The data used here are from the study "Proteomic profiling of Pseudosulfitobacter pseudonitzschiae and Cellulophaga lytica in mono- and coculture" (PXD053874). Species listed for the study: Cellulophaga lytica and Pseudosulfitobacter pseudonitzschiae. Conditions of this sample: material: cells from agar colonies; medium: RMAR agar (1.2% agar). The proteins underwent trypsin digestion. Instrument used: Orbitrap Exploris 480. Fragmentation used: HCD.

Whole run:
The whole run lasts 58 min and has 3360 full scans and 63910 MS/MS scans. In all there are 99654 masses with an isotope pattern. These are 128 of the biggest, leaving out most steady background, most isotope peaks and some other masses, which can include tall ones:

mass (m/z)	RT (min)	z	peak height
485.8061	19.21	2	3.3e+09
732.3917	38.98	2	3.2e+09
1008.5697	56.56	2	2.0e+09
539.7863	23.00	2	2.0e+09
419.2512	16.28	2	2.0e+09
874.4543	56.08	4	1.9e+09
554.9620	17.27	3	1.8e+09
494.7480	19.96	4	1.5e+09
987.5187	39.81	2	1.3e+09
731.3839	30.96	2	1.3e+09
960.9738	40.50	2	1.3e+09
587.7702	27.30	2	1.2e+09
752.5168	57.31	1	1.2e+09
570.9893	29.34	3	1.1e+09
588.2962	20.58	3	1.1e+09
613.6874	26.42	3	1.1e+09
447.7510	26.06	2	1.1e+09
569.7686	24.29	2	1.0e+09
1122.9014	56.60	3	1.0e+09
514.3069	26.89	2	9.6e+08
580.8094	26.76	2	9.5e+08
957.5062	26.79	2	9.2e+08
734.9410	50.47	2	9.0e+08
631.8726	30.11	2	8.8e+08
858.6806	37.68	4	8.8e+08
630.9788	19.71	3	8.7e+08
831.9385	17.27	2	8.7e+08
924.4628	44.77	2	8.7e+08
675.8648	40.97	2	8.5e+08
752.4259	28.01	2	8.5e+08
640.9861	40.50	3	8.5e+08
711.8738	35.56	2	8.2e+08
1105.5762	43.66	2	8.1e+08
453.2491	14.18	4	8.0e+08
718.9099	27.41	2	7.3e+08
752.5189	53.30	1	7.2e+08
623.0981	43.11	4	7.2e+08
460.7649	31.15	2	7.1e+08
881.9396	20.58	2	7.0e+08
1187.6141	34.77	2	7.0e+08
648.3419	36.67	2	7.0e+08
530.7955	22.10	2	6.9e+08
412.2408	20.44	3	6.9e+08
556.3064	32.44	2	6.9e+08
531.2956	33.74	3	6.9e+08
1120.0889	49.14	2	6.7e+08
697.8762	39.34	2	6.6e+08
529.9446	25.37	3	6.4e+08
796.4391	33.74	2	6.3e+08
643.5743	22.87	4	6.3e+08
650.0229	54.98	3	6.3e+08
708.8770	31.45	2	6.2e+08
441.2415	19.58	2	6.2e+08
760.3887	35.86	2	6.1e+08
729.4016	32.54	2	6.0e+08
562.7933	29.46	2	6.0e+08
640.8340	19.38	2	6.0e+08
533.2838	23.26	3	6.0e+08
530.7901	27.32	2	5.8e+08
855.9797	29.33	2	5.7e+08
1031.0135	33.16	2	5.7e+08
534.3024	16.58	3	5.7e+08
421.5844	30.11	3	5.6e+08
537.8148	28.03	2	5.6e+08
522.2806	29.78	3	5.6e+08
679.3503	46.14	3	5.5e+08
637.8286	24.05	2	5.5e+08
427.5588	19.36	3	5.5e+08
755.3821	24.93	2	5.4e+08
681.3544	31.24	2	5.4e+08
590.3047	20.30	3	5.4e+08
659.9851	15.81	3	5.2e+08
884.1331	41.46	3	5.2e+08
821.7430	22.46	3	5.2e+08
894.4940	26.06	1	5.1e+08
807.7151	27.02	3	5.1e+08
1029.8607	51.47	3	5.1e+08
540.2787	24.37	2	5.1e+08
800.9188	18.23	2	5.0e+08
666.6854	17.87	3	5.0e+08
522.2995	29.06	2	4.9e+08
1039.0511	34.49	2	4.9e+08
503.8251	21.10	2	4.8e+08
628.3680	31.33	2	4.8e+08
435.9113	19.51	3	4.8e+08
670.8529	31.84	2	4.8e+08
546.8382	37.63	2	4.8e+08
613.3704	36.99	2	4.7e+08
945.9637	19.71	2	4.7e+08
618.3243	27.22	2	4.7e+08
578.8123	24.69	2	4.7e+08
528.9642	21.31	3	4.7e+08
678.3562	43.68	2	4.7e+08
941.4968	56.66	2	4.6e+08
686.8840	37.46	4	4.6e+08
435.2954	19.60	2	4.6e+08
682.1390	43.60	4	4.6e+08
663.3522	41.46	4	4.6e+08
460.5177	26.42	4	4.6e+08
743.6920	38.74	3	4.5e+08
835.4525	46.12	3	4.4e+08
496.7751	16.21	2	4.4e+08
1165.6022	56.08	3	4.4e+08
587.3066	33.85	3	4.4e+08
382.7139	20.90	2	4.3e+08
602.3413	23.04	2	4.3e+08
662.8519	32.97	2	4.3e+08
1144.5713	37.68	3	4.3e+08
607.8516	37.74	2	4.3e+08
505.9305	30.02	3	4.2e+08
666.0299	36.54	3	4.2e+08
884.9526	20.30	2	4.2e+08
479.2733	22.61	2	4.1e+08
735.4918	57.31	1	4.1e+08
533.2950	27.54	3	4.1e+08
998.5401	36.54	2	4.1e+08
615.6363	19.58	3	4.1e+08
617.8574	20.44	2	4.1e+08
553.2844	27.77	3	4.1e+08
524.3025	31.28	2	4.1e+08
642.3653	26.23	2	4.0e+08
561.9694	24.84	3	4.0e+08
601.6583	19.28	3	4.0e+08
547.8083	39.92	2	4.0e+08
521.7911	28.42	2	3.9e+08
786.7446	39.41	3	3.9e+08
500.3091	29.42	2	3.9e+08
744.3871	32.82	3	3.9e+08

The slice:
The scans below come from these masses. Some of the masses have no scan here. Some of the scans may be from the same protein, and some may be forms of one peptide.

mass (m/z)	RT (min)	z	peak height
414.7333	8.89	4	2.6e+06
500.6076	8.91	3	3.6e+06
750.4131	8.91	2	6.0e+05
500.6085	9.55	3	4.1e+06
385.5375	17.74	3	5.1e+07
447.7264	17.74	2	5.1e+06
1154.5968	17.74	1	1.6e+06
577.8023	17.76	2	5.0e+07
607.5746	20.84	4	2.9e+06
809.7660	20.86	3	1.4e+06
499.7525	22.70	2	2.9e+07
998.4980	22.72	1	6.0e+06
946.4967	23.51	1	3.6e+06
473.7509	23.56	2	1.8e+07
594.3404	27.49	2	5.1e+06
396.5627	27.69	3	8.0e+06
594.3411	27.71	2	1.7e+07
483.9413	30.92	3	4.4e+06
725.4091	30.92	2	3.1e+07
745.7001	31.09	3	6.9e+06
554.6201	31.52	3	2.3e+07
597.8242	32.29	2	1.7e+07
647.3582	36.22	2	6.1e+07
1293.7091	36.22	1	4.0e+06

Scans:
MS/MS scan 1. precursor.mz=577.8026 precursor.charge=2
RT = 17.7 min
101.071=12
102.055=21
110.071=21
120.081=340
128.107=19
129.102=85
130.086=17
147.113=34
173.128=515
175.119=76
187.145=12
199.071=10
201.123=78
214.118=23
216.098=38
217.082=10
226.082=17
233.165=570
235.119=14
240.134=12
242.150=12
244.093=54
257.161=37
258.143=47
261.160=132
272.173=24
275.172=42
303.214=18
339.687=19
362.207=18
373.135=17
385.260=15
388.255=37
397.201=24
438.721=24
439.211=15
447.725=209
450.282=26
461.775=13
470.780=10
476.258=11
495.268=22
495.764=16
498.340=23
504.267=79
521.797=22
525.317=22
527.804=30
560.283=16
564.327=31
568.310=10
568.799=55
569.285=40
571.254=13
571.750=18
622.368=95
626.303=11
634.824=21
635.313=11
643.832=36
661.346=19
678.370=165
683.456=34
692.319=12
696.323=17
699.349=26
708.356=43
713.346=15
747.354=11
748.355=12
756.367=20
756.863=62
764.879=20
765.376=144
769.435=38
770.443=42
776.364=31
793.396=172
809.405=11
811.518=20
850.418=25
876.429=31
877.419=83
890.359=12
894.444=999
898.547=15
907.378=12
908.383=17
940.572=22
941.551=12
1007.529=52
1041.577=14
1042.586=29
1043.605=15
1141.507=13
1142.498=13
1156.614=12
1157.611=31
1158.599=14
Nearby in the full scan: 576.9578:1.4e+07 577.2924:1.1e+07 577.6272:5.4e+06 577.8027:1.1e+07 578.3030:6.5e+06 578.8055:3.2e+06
Interpreted peaks: y1 +R 175.119, y2 +K 303.214, y3 +F 450.282, y4 +N 564.327, y5 +N 678.370, y5^2 339.687, y6 +D 793.396, y6^2 397.201, y7 +T 894.444, y7^2 447.725, y8 +I 1007.529, y8^2 504.267, b2 +FI 261.160, b3 +T 362.207, y5-NH3 661.346, y6-NH3 776.364, y7-H2O 876.429, y7-NH3 877.419, y7-H2O^2 438.721, y7-NH3^2 439.211, a2 233.165, precursor-H2O^2 568.799, precursor-NH3^2 569.285, internal TD-H2O 199.071, internal TD 217.082, imm. F 120.081
First choice: FITDNNFKR
Reliability: 99%
Likely also present: SLNEEDGSKFPHIQK, charge 3, m/z 576.96; its peaks: y1 147.113, b2 201.123, y2 275.172, y3 388.255, y4 525.317, y5 622.368, y6 769.435, y10 1156.614

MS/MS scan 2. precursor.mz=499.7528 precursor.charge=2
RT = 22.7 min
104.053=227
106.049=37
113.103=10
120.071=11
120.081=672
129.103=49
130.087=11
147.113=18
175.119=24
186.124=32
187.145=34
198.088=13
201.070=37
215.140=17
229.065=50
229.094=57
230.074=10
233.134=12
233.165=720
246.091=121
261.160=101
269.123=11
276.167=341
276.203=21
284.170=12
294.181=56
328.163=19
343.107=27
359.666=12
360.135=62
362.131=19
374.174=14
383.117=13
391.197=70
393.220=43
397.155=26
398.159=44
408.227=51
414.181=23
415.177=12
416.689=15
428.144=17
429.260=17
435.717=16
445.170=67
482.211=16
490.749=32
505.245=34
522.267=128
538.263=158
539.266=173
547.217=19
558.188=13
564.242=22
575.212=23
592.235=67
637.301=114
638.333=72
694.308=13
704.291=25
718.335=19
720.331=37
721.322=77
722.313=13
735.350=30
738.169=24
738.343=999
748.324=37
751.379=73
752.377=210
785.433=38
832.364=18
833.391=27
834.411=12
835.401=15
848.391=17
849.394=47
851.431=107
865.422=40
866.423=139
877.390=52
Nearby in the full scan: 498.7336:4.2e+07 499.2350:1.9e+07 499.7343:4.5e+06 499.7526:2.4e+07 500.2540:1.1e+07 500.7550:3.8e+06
Relative to scan 1, the neutral mass is about 156.10 Da lighter. The peaks in common include that scan's b2. Shifted by that mass: that scan's y2 to 147.113 (y1 here), y3 to 294.181 (y2 here), y4 to 408.227 (y3 here), y5 to 522.267 (y4 here), y6 to 637.301 (y5 here).
Interpreted peaks: y1 +K 147.113, y2 +F 294.181, y3 +N 408.227, y4 +N 522.267, y5 +D 637.301, y6 +T 738.343, y7 +I 851.431, b2 +FI 261.160, y1-H2O 129.103, y1-NH3 130.087, y3-NH3 391.197, y4-NH3 505.245, y6-H2O 720.331, y6-NH3 721.322, y7-NH3 834.411, a2 233.165, precursor-H2O^2 490.749, internal IT-CO 187.145, internal IT 215.140, internal NN 229.094, internal TDNN 445.170, imm. F 120.081
First choice: FITDNNFK
Reliability: 99%
Likely also present: MNNVFDTR, charge 2, m/z 498.73; its peaks: y1 175.119, b2 246.091, y2 276.167, b3 360.135, y4 538.263, y6 751.379, y7 865.422

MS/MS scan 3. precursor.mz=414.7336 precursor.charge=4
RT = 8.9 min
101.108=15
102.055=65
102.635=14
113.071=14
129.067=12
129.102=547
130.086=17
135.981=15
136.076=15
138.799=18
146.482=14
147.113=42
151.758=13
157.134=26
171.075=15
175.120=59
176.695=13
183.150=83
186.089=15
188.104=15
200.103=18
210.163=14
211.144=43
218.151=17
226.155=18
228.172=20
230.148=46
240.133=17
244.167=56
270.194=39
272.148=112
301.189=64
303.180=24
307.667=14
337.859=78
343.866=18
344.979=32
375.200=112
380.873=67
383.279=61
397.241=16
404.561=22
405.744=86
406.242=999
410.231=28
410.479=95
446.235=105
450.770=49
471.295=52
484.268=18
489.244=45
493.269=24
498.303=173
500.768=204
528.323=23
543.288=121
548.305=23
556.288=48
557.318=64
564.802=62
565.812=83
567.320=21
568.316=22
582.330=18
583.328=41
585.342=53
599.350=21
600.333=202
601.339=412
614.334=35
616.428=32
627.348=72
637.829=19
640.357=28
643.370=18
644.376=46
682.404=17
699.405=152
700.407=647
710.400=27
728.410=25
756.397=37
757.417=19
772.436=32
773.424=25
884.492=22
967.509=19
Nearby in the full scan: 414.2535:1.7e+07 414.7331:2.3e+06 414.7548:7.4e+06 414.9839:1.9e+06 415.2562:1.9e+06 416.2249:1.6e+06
Interpreted peaks: y1 +R 175.120, y3 +AE 375.200, y3^2 188.104, y4 +A 446.235, y5 +P 543.288, y5^2 272.148, y7 +TK 772.436, y8^2 +K 450.770, y9^3 +E 343.866, b2 +RL 270.194, b3 +L 383.279, b4 +D 498.303, b5 +E 627.348, b6 +E 756.397, b7 +K 884.492, b8^2 +T 493.269, b9^2 +K 557.318, b8-H2O 967.509, b8-H2O^2 484.268, b9-H2O^2 548.305, a5 599.350, precursor-H2O^4 410.231, precursor-NH3^4 410.479, internal PAA 240.133, imm. K 101.108, imm. E 102.055
First choice: RLLDEEKTKPAAER
Reliability: 99%
Likely also present: KVEGIGPK, charge 2, m/z 414.25; its peaks: y1 147.113, b2 228.172, y2 244.167, y3 301.189, y5 471.295, y6 600.333, y7 699.405

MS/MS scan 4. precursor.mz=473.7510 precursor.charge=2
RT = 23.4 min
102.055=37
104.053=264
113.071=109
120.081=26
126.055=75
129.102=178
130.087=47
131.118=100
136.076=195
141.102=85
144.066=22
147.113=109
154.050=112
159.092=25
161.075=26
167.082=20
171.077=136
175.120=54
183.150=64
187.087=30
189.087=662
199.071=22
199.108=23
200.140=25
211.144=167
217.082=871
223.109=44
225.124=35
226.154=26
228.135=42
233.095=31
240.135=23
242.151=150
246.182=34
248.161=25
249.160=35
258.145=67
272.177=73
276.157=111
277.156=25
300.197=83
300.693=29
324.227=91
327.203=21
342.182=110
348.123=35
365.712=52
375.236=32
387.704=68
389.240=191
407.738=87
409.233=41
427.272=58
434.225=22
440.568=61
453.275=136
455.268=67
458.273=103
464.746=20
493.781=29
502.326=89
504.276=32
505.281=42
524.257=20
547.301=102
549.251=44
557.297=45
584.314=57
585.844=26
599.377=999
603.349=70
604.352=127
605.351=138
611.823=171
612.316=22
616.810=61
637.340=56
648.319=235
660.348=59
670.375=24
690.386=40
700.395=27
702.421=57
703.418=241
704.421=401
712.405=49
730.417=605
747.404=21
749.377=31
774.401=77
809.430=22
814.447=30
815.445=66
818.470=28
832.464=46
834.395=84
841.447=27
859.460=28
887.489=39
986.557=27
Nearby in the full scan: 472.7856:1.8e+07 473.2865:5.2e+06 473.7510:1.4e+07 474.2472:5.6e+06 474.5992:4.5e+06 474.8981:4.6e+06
Interpreted peaks: y1 +K 147.113, y2 +E 276.157, y3 +I 389.240, y4 +L 502.326, y5 +P 599.377, y6 +M 730.417, y6^2 365.712, y7 +E 859.460, b2 +SE 217.082, b3 +M 348.123, y1-H2O 129.102, y1-NH3 130.087, y2-H2O 258.145, y6-H2O 712.405, y7-H2O 841.447, b2-H2O 199.071, a2 189.087, precursor-H2O^2 464.746, internal PL-CO 183.150, internal PL 211.144, internal PLI 324.227, internal MPL 342.182, internal PLIE 453.275, internal MPLI 455.268, imm. E 102.055, imm. M 104.053
First choice: SEMPLIEK
Reliability: 99%
Likely also present: YSAIVIHLDHPR, charge 3, m/z 474.27; its peaks: y1 175.120, y3 409.233, y4 524.257, y5 637.340, y6 774.401, y7 887.489, y8 986.557

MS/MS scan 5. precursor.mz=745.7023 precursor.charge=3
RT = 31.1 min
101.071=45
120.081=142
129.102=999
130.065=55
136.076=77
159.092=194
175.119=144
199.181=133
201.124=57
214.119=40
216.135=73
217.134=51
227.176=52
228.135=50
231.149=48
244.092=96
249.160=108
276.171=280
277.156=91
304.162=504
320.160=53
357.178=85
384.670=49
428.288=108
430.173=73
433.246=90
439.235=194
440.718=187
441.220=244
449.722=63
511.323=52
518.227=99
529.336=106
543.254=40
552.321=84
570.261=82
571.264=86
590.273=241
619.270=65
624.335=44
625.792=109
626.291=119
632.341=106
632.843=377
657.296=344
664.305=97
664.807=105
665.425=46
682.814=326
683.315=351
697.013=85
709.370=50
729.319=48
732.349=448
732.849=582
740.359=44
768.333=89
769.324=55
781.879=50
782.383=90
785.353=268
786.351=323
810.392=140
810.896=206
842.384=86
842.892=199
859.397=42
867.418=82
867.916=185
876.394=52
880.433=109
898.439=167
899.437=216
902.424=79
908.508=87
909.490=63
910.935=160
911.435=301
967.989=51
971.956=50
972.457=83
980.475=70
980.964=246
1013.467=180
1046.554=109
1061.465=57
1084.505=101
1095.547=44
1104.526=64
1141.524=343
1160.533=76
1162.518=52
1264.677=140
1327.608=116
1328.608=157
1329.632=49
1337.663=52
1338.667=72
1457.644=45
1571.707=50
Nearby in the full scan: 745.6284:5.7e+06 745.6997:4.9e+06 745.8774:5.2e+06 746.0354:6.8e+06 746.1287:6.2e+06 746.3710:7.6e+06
Interpreted peaks: y1 +R 175.119, y2 +E 304.162, y3 +H 441.220, y4 +E 570.261, y5 +S 657.296, y6 +Q 785.353, y7 +L 898.439, y7^2 449.722, y8 +D 1013.467, y9 +A 1084.505, y10 +G 1141.524, y10^2 571.264, y11 +W 1327.608, y11^2 664.305, y14^2 +INE 842.384, y16^2 +YI 980.475, b2 +FK 276.171, b3 +Y 439.235, b4 +I 552.321, b11 1337.663, y6-NH3 768.333, y6-NH3^2 384.670, y7-H2O 880.433, y7-H2O^2 440.718, y16-NH3^2 971.956, internal GAD 244.092, internal INE 357.178, internal NEW 430.173, internal INEW 543.254, imm. Q 101.071, imm. F 120.081, imm. Y 136.076, imm. W 159.092, y11^2 iso1 664.807, y16-NH3^2 iso1 972.457, y11 iso1 1328.608, b11 iso1 1338.667
First choice: FKYIINEWGADLQSEHER
Reliability: 99%

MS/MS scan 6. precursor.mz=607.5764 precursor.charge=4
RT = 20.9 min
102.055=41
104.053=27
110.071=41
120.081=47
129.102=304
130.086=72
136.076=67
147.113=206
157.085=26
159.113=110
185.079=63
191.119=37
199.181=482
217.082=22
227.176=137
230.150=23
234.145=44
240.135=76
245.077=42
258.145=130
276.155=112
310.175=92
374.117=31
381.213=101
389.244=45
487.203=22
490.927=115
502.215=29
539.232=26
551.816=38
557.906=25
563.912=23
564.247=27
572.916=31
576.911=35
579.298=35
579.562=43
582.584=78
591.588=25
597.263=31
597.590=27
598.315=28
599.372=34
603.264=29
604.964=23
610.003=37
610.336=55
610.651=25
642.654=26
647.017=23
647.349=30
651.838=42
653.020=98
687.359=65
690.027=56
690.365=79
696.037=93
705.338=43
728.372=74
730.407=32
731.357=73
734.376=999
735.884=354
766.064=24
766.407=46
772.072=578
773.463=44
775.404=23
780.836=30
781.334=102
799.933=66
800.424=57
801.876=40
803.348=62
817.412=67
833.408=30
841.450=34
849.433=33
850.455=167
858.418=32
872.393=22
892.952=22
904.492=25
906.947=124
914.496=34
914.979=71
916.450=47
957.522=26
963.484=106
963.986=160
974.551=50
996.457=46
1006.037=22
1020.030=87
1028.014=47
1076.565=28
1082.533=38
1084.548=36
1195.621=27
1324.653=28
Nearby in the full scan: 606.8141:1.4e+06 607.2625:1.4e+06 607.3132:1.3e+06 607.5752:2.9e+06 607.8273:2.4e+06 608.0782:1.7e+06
Against scan 4, this peptide measures about 1480.79 Da heavier. The peaks in common include scan 4's y1, y2, y3, y5 and y6.
Interpreted peaks: y1 +K 147.113, y2 +E 276.155, y3 +I 389.244, y5 +PL 599.372, y6 +M 730.407, y11^2 651.838, y12^2 +A 687.359, y13^2 +P 735.884, y13^3 490.927, y14^2 +K 799.933, y15^2 +T 850.455, y16^2 +K 914.496, y16^3 610.003, y17^3 +E 653.020, y18^3 +E 696.037, y19^3 +D 734.376, y20^3 +L 772.072, b2 +LL 227.176, b6 728.372, b8 +TK 957.522, b15^2 849.433, b17^2 +MP 963.484, b17^3 642.654, b18^2 +L 1020.030, b19^2 +I 1076.565, y1-H2O 129.102, y1-NH3 130.086, y2-H2O 258.145, y7-H2O 841.450, a2 199.181, internal SE 217.082, internal KT 230.150, internal PAA 240.135, internal DE 245.077, internal DEE 374.117, internal LDEE 487.203, internal DEEK 502.215, imm. E 102.055, imm. M 104.053, y16^3 iso1 610.336, b17^2 iso1 963.986
First choice: LLDEEKTKPAAERSEMPLIEK
Reliability: 99%

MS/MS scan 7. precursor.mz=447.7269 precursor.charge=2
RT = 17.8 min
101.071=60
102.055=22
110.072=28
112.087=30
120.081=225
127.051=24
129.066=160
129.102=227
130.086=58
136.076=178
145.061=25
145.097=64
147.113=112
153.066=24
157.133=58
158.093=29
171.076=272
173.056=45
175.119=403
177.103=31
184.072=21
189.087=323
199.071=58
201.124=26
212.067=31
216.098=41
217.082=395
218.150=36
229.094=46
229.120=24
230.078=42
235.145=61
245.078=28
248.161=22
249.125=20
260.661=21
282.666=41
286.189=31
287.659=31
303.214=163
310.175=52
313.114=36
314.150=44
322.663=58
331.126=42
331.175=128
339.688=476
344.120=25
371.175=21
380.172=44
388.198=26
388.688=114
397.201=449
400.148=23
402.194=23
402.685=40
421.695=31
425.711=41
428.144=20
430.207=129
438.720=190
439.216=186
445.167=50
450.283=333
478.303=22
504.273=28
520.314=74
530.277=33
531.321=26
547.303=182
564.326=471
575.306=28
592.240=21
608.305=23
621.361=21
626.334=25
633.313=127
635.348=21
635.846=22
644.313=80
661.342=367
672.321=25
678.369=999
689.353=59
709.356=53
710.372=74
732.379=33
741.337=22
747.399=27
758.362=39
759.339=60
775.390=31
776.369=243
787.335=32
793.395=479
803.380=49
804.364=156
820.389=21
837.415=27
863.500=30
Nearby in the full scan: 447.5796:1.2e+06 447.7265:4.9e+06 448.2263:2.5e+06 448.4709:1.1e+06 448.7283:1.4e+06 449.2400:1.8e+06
Relative to scan 1, this peptide measures about 260.15 Da lighter. The two peak together, so the shorter may have broken off the longer in the ion source. Recurring here: that scan's y1, y2, y3, y4, y5, y5^2, y6 and y6^2.
Interpreted peaks: y1 +R 175.119, y2 +K 303.214, y3 +F 450.283, y4 +N 564.326, y4^2 282.666, y5 +N 678.369, y5^2 339.688, y6 +D 793.395, y6^2 397.201, b2 +TD 217.082, b3 +N 331.126, b4 +N 445.167, b5 +F 592.240, y1-NH3 158.093, y2-NH3 286.189, y4-NH3 547.303, y5-NH3 661.342, y5-NH3^2 331.175, y6-H2O 775.390, y6-NH3 776.369, y6-H2O^2 388.198, y6-NH3^2 388.688, b2-H2O 199.071, b3-H2O 313.114, b4-NH3 428.144, a2 189.087, precursor-H2O^2 438.720, precursor-NH3^2 439.216, internal NN 229.094, internal DN 230.078, internal DNN 344.120, imm. R-NH3 112.087, imm. F 120.081
First choice: TDNNFKR
Reliability: 99%

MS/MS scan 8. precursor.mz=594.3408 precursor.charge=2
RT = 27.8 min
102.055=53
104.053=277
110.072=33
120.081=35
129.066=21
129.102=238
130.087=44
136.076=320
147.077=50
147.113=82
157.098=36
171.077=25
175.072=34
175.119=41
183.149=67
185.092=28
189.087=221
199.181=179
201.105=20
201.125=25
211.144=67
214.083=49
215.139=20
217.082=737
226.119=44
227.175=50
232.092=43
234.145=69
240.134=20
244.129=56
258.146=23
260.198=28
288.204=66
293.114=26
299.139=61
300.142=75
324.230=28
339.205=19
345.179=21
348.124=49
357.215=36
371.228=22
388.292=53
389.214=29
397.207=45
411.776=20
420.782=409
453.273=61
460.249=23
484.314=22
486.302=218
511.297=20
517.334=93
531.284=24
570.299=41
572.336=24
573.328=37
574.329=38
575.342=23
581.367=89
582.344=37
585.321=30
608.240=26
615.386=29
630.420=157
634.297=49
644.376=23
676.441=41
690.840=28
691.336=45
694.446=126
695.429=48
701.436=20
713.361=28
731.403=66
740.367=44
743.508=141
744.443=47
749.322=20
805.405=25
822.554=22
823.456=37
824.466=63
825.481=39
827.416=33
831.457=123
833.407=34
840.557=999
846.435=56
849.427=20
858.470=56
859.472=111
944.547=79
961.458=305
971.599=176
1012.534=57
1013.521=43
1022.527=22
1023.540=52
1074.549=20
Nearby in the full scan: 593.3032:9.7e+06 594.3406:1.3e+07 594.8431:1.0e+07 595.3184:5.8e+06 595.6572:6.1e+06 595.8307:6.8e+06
Relative to scan 4, the neutral mass is about 241.18 Da heavier. The peaks in common include that scan's b2, b3 and y1. Moved by the same mass: scan 4's y2 to 517.334 (y4 here), y3 to 630.420 (y5 here), y4 to 743.508 (y6 here), y5 to 840.557 (y7 here), y6 to 971.599 (y8 here).
Interpreted peaks: y1 +K 147.113, y2 +L 260.198, y3 +K 388.292, y4 +E 517.334, y5 +I 630.420, y6 +L 743.508, y7 +P 840.557, y7^2 420.782, y8 +M 971.599, y8^2 486.302, b2 +SE 217.082, b3 +M 348.124, y1-H2O 129.102, y1-NH3 130.087, y7-H2O^2 411.776, a2 189.087, internal PL-CO 183.149, internal LI-CO 199.181, internal PL 211.144, internal LI 227.175, internal EK-H2O 240.134, internal EK 258.146, internal PLI 324.230, internal IEK 371.228, internal PLIE 453.273, internal LIEK 484.314, internal PLIEK 581.367, internal PLIEKL 694.446, imm. E 102.055, imm. M 104.053
First choice: SEMPLIEKLK
Reliability: 99%

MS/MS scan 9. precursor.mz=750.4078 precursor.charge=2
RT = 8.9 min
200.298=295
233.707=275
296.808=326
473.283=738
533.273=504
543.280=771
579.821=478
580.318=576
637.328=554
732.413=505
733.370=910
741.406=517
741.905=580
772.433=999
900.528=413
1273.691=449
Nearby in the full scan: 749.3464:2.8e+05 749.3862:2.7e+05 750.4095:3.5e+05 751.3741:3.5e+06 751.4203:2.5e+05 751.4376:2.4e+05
Interpreted peaks: y5 543.280, y7 +TK 772.433, y8 +K 900.528, y11^2 +DEE 637.328, precursor-H2O^2 741.406, precursor-NH3^2 741.905
First choice: LLDEEKTKPAAER
Reliability: 90%

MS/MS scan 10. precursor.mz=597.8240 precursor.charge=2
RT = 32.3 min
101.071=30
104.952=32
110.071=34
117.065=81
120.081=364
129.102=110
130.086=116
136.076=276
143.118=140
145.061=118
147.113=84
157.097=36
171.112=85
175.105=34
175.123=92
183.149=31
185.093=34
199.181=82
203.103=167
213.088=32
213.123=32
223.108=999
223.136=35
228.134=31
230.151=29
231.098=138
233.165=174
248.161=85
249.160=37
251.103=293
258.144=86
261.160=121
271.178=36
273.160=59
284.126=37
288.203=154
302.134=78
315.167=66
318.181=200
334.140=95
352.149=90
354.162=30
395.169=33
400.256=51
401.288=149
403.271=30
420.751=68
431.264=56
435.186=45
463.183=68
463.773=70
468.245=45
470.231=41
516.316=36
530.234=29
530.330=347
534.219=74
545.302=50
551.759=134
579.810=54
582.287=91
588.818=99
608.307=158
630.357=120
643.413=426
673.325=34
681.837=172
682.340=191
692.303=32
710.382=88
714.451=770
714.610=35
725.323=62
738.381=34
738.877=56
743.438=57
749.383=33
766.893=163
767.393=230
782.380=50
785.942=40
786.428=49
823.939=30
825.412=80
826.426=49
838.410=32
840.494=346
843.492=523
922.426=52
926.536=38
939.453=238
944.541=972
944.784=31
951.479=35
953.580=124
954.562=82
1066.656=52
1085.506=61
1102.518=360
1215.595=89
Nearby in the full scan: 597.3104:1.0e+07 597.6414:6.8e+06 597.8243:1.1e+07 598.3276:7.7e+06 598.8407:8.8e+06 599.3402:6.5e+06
Interpreted peaks: y2 +LR 288.203, y3 +I 401.288, y4 +E 530.330, y5 +I 643.413, y6 +A 714.451, y7 +E 843.492, y8 +T 944.541, b2 +SY 251.103, b3 +T 352.149, y2-NH3 271.178, y8-H2O 926.536, y8-H2O^2 463.773, y9-H2O^2 545.302, b3-H2O 334.140, b4-H2O 463.183, b5-H2O 534.219, a2 223.108, precursor-H2O^2 588.818, internal TE-CO 203.103, internal TE-H2O 213.088, internal TE 231.098, internal TEA-H2O 284.126, internal TEA 302.134, imm. Y 136.076
First choice: SYTEAIEILR
Reliability: 99%

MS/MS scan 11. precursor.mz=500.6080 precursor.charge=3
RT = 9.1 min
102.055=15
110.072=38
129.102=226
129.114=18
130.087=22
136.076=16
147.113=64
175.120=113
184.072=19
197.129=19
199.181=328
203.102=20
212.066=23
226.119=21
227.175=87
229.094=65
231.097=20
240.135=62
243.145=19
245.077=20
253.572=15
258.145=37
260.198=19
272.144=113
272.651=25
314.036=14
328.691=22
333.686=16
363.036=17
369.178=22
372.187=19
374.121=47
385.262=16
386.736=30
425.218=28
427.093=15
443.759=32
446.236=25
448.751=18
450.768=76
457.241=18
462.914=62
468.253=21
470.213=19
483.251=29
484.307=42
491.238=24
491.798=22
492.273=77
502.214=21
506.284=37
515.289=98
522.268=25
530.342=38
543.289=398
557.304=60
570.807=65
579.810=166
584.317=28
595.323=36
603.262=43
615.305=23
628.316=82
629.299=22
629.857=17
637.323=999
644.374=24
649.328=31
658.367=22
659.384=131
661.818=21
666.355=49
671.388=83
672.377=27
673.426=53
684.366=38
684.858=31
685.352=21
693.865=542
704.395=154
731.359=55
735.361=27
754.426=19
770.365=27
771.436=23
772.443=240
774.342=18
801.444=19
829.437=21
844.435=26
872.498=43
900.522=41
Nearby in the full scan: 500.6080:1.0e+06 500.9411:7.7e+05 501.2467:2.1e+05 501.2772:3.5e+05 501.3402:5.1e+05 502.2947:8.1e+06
The same neutral mass as scan 9, in a different charge state and at about the same time. Recurring here: scan 9's y5, y8 and y11^2.
Interpreted peaks: y1 +R 175.120, y4 +AAE 446.236, y5 +P 543.289, y6 +K 671.388, y8 +KT 900.522, y8^2 450.768, y9^2 +E 515.289, y10^2 +E 579.810, y11^2 +D 637.323, y11^3 425.218, y12^2 +L 693.865, y12^3 462.914, b2 +LL 227.175, b7 829.437, y7-H2O 754.426, y9-H2O^2 506.284, y10-H2O^2 570.807, y11-H2O^2 628.316, y12-H2O^2 684.858, y12-NH3^2 685.352, a2 199.181, internal PAA 240.135, internal DE 245.077, internal EK 258.145, internal PAAE 369.178, internal DEE 374.121, internal DEEK 502.214, imm. E 102.055, imm. R 129.114
First choice: LLDEEKTKPAAER
Reliability: 99%

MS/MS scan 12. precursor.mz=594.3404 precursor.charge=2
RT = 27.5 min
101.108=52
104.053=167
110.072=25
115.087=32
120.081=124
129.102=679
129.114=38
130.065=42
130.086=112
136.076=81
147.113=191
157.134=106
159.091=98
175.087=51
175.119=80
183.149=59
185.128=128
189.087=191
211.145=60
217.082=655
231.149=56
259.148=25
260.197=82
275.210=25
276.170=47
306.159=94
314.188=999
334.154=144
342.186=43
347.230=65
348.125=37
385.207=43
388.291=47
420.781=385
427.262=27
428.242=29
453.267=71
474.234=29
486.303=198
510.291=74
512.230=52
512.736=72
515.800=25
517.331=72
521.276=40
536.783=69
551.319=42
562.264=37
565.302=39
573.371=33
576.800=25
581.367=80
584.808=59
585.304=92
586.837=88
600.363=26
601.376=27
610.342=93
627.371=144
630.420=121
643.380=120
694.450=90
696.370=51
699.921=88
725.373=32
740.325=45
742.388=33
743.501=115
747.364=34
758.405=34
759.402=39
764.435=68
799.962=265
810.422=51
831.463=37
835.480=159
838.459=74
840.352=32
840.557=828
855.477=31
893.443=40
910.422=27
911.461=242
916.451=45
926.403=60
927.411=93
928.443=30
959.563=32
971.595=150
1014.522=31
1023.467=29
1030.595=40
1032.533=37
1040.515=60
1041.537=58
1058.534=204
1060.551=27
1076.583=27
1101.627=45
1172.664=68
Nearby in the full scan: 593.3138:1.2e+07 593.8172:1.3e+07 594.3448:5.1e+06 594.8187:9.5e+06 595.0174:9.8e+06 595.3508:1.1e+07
Same precursor as scan 8 and at about the same time. The peaks in common include scan 8's y3, y4, y5, y6, y7, y7^2, y8 and y8^2.
Interpreted peaks: y1 +K 147.113, y2 +L 260.197, y3 +K 388.291, y4 +E 517.331, y5 +I 630.420, y6 +L 743.501, y7 +P 840.557, y7^2 420.781, y8 +M 971.595, y8^2 486.303, b2 +SE 217.082, b3 +M 348.125, y1-H2O 129.102, y1-NH3 130.086, b8-NH3 911.461, a2 189.087, internal MPL 342.186, internal PLIEK 581.367, internal PLIEKL 694.450, imm. K 101.108, imm. M 104.053
First choice: SEMPLIEKLK
Reliability: 99%
Likely also present: KFTNWYSLK, charge 2, m/z 593.82; its peaks: b2 276.170, y3 347.230, y4 510.291, y5 696.370, b8 1040.515, y8 1058.534

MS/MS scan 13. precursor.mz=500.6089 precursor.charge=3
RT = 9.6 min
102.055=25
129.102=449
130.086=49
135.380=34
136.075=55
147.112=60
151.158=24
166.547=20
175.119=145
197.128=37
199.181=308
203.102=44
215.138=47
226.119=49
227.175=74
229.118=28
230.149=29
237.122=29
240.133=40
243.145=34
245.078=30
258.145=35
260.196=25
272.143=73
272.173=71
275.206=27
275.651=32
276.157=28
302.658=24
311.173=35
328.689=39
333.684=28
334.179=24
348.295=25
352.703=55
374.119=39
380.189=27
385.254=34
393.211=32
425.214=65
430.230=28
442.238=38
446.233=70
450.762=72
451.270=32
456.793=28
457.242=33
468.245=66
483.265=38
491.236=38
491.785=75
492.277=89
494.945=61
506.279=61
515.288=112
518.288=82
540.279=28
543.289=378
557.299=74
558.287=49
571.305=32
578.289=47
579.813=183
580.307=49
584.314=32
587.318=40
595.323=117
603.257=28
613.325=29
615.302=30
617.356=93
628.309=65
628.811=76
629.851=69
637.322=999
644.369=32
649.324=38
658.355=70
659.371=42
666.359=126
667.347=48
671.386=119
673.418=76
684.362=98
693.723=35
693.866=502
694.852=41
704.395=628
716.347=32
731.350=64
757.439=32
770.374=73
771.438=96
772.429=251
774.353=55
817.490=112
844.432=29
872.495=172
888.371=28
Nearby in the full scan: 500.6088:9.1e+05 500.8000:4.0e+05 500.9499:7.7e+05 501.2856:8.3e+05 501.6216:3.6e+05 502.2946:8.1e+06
Same precursor as scan 11. Shared peaks include that scan's y5, y6, y8^2, y9^2, y10^2, y11^2, y11^3 and y12^2.
Interpreted peaks: y1 +R 175.119, y4 +AAE 446.233, y5 +P 543.289, y5^2 272.143, y6 +K 671.386, y7 +T 772.429, y8^2 +K 450.762, y9^2 +E 515.288, y10^2 +E 579.813, y11^2 +D 637.322, y11^3 425.214, y12^2 +L 693.866, b2 +LL 227.175, y9-H2O^2 506.279, y10-NH3^2 571.305, y11-H2O^2 628.309, y11-NH3^2 628.811, a2 199.181, internal LD 229.118, internal KT 230.149, internal PAA 240.133, internal DE 245.078, internal EK 258.145, internal DEE 374.119, imm. E 102.055
First choice: LLDEEKTKPAAER
Reliability: 99%

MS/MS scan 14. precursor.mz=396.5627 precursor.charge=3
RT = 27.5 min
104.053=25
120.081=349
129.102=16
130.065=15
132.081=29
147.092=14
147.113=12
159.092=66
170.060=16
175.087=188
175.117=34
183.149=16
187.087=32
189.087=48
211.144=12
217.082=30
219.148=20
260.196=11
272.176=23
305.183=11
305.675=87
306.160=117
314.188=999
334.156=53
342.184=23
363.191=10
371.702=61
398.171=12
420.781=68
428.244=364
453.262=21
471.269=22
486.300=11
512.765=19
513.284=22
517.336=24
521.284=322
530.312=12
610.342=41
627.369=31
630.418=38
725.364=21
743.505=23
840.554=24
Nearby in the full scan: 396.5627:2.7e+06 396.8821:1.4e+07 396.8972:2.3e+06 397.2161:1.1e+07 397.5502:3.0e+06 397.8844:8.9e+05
The same neutral mass as scan 12, at another charge and at about the same time. Shared peaks include that scan's y1, y2, y4, y5, y6, y7, y7^2 and y8^2.
Interpreted peaks: y1 +K 147.113, y2 +L 260.196, y4 +EK 517.336, y5 +I 630.418, y6 +L 743.505, y7 +P 840.554, y7^2 420.781, y8^2 +M 486.300, b2 +SE 217.082, b9^2 521.284, y1-H2O 129.102, a2 189.087, imm. M 104.053
First choice: SEMPLIEKLK
Reliability: 99%

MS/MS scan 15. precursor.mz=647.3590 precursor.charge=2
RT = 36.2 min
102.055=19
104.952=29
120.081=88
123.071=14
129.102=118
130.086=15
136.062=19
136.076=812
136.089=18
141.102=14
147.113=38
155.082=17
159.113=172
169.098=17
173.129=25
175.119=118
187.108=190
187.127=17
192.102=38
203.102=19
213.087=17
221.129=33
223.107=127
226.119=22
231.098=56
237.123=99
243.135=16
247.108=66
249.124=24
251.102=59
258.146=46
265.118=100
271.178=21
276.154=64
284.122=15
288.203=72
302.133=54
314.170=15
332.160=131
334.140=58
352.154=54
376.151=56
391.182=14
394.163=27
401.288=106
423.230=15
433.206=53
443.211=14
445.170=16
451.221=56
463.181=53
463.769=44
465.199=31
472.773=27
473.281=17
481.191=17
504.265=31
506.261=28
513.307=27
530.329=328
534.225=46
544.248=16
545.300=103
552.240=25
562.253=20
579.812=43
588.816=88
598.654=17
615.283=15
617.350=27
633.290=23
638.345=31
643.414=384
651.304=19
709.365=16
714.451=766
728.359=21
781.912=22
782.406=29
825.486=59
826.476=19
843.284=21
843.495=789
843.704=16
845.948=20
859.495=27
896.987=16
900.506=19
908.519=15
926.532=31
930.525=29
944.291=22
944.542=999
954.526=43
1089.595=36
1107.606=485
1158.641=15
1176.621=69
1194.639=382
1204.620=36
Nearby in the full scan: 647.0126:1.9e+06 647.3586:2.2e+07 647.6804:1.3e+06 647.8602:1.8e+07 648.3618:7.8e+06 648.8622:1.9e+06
Against scan 10, the neutral mass is about 99.07 Da heavier. Shared peaks include scan 10's y2, y3, y4, y5, y6, y7 and y8. Moved by the same mass: that scan's b3 to 451.221 (b4 here).
Interpreted peaks: y1 +R 175.119, y2 +L 288.203, y3 +I 401.288, y4 +E 530.329, y5 +I 643.414, y6 +A 714.451, y7 +E 843.495, y8 +T 944.542, y8^2 472.773, y9 +Y 1107.606, y10 +S 1194.639, b2 +VS 187.108, b4 +YT 451.221, b6 +EA 651.304, y2-NH3 271.178, y4-NH3 513.307, y7-H2O 825.486, y8-H2O 926.532, y8-H2O^2 463.769, y9-H2O 1089.595, y9-H2O^2 545.300, y10-H2O 1176.621, y10-H2O^2 588.816, b2-H2O 169.098, b3-H2O 332.160, b4-H2O 433.206, b5-H2O 562.253, b6-H2O 633.290, a2 159.113, internal TE-CO 203.102, internal TE-H2O 213.087, internal SY-CO 223.107, internal TE 231.098, internal YT-CO 237.123, internal IE 243.135, internal YT-H2O 247.108, internal SY 251.102, internal YT 265.118, internal TEA-H2O 284.122, internal TEA 302.133, internal EAI 314.170, internal SYT-H2O 334.140, internal SYT 352.154, internal YTE-H2O 376.151, internal YTE 394.163, internal EAIE 443.211, internal YTEA 465.199, internal SYTE 481.191, imm. E 102.055, imm. Y 136.076
First choice: VSYTEAIEILR
Reliability: 99%

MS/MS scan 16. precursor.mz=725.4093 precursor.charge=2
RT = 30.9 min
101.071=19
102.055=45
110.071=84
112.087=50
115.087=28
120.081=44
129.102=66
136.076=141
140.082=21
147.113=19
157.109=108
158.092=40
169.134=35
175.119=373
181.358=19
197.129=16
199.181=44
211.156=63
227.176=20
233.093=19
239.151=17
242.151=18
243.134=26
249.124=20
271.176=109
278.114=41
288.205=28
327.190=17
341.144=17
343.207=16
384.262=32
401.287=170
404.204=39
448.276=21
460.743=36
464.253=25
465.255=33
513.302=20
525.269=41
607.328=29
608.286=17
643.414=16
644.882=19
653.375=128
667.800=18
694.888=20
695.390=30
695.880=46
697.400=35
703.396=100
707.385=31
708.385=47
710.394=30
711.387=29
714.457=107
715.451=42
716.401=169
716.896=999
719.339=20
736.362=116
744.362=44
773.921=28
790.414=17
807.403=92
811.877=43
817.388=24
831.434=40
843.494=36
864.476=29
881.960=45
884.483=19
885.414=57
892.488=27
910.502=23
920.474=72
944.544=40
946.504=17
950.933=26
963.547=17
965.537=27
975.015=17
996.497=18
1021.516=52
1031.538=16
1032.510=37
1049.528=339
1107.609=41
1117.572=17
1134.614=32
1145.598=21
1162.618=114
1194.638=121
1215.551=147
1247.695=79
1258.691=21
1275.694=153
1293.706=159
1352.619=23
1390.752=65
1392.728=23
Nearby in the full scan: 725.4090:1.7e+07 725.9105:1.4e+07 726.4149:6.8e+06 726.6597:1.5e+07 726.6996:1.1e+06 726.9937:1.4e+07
Against scan 15, the neutral mass is about 156.10 Da heavier. The peaks in common include scan 15's y2, y3, y5, y6, y7, y8, y9 and y10. Shifted by that mass: that scan's b2 to 343.207 (b3 here), b4 to 607.328 (b5 here), b6 to 807.403 (b7 here).
Interpreted peaks: y1 +R 175.119, y2 +L 288.205, y3 +I 401.287, y5 +IE 643.414, y6 +A 714.457, y7 +E 843.494, y8 +T 944.544, y9 +Y 1107.609, y10 +S 1194.638, y11 +V 1293.706, b3 +RVS 343.207, b5 +YT 607.328, b6 +E 736.362, b7 +A 807.403, b7^2 404.204, b8 +I 920.474, b8^2 460.743, b9 +E 1049.528, b9^2 525.269, b10 +I 1162.618, b11 +L 1275.694, y1-H2O 157.109, y1-NH3 158.092, y2-NH3 271.176, y3-NH3 384.262, y4-NH3 513.302, b2-NH3 239.151, b6-NH3 719.339, b9-NH3 1032.510, b10-NH3 1145.598, a8 892.488, a10 1134.614, a11 1247.695, precursor-H2O^2 716.401, precursor-NH3^2 716.896, internal IL-CO 199.181, internal IL 227.176, internal IE 243.134, imm. E 102.055, imm. R-NH3 112.087, imm. Y 136.076
First choice: RVSYTEAIEILR
Reliability: 99%

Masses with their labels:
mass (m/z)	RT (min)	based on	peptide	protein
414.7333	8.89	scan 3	RLLDEEKTKPAAER	asnS
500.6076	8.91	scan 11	LLDEEKTKPAAER	asnS
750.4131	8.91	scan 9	LLDEEKTKPAAER	asnS
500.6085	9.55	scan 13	LLDEEKTKPAAER	asnS
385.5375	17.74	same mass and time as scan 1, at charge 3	FITDNNFKR	asnS
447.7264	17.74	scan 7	TDNNFKR	asnS
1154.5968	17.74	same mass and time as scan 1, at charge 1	FITDNNFKR	asnS
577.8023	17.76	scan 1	FITDNNFKR	asnS
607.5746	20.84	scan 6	LLDEEKTKPAAERSEMPLIEK	asnS
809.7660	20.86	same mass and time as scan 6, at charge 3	LLDEEKTKPAAERSEMPLIEK	asnS
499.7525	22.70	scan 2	FITDNNFK	asnS
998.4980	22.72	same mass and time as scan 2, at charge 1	FITDNNFK	asnS
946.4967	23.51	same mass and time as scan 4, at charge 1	SEMPLIEK	asnS
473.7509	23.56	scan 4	SEMPLIEK	asnS
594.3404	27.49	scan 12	SEMPLIEKLK	asnS
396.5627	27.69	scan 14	SEMPLIEKLK	asnS
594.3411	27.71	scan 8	SEMPLIEKLK	asnS
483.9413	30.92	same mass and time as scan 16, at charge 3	RVSYTEAIEILR	asnS
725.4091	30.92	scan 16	RVSYTEAIEILR	asnS
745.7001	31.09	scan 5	FKYIINEWGADLQSEHER	asnS
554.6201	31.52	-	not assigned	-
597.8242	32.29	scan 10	SYTEAIEILR	asnS
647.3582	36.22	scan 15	VSYTEAIEILR	asnS
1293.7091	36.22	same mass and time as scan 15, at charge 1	VSYTEAIEILR	asnS

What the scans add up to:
- Scans 1, 2, 3, 4, 5, 6, 7, 8, 9, 10, 11, 12, 13, 14, 15 and 16: 12 peptides of Asparagine--tRNA ligase (asnS, F0RC22). These scans cover residues 284-327 and 337-354 of its 477 residues.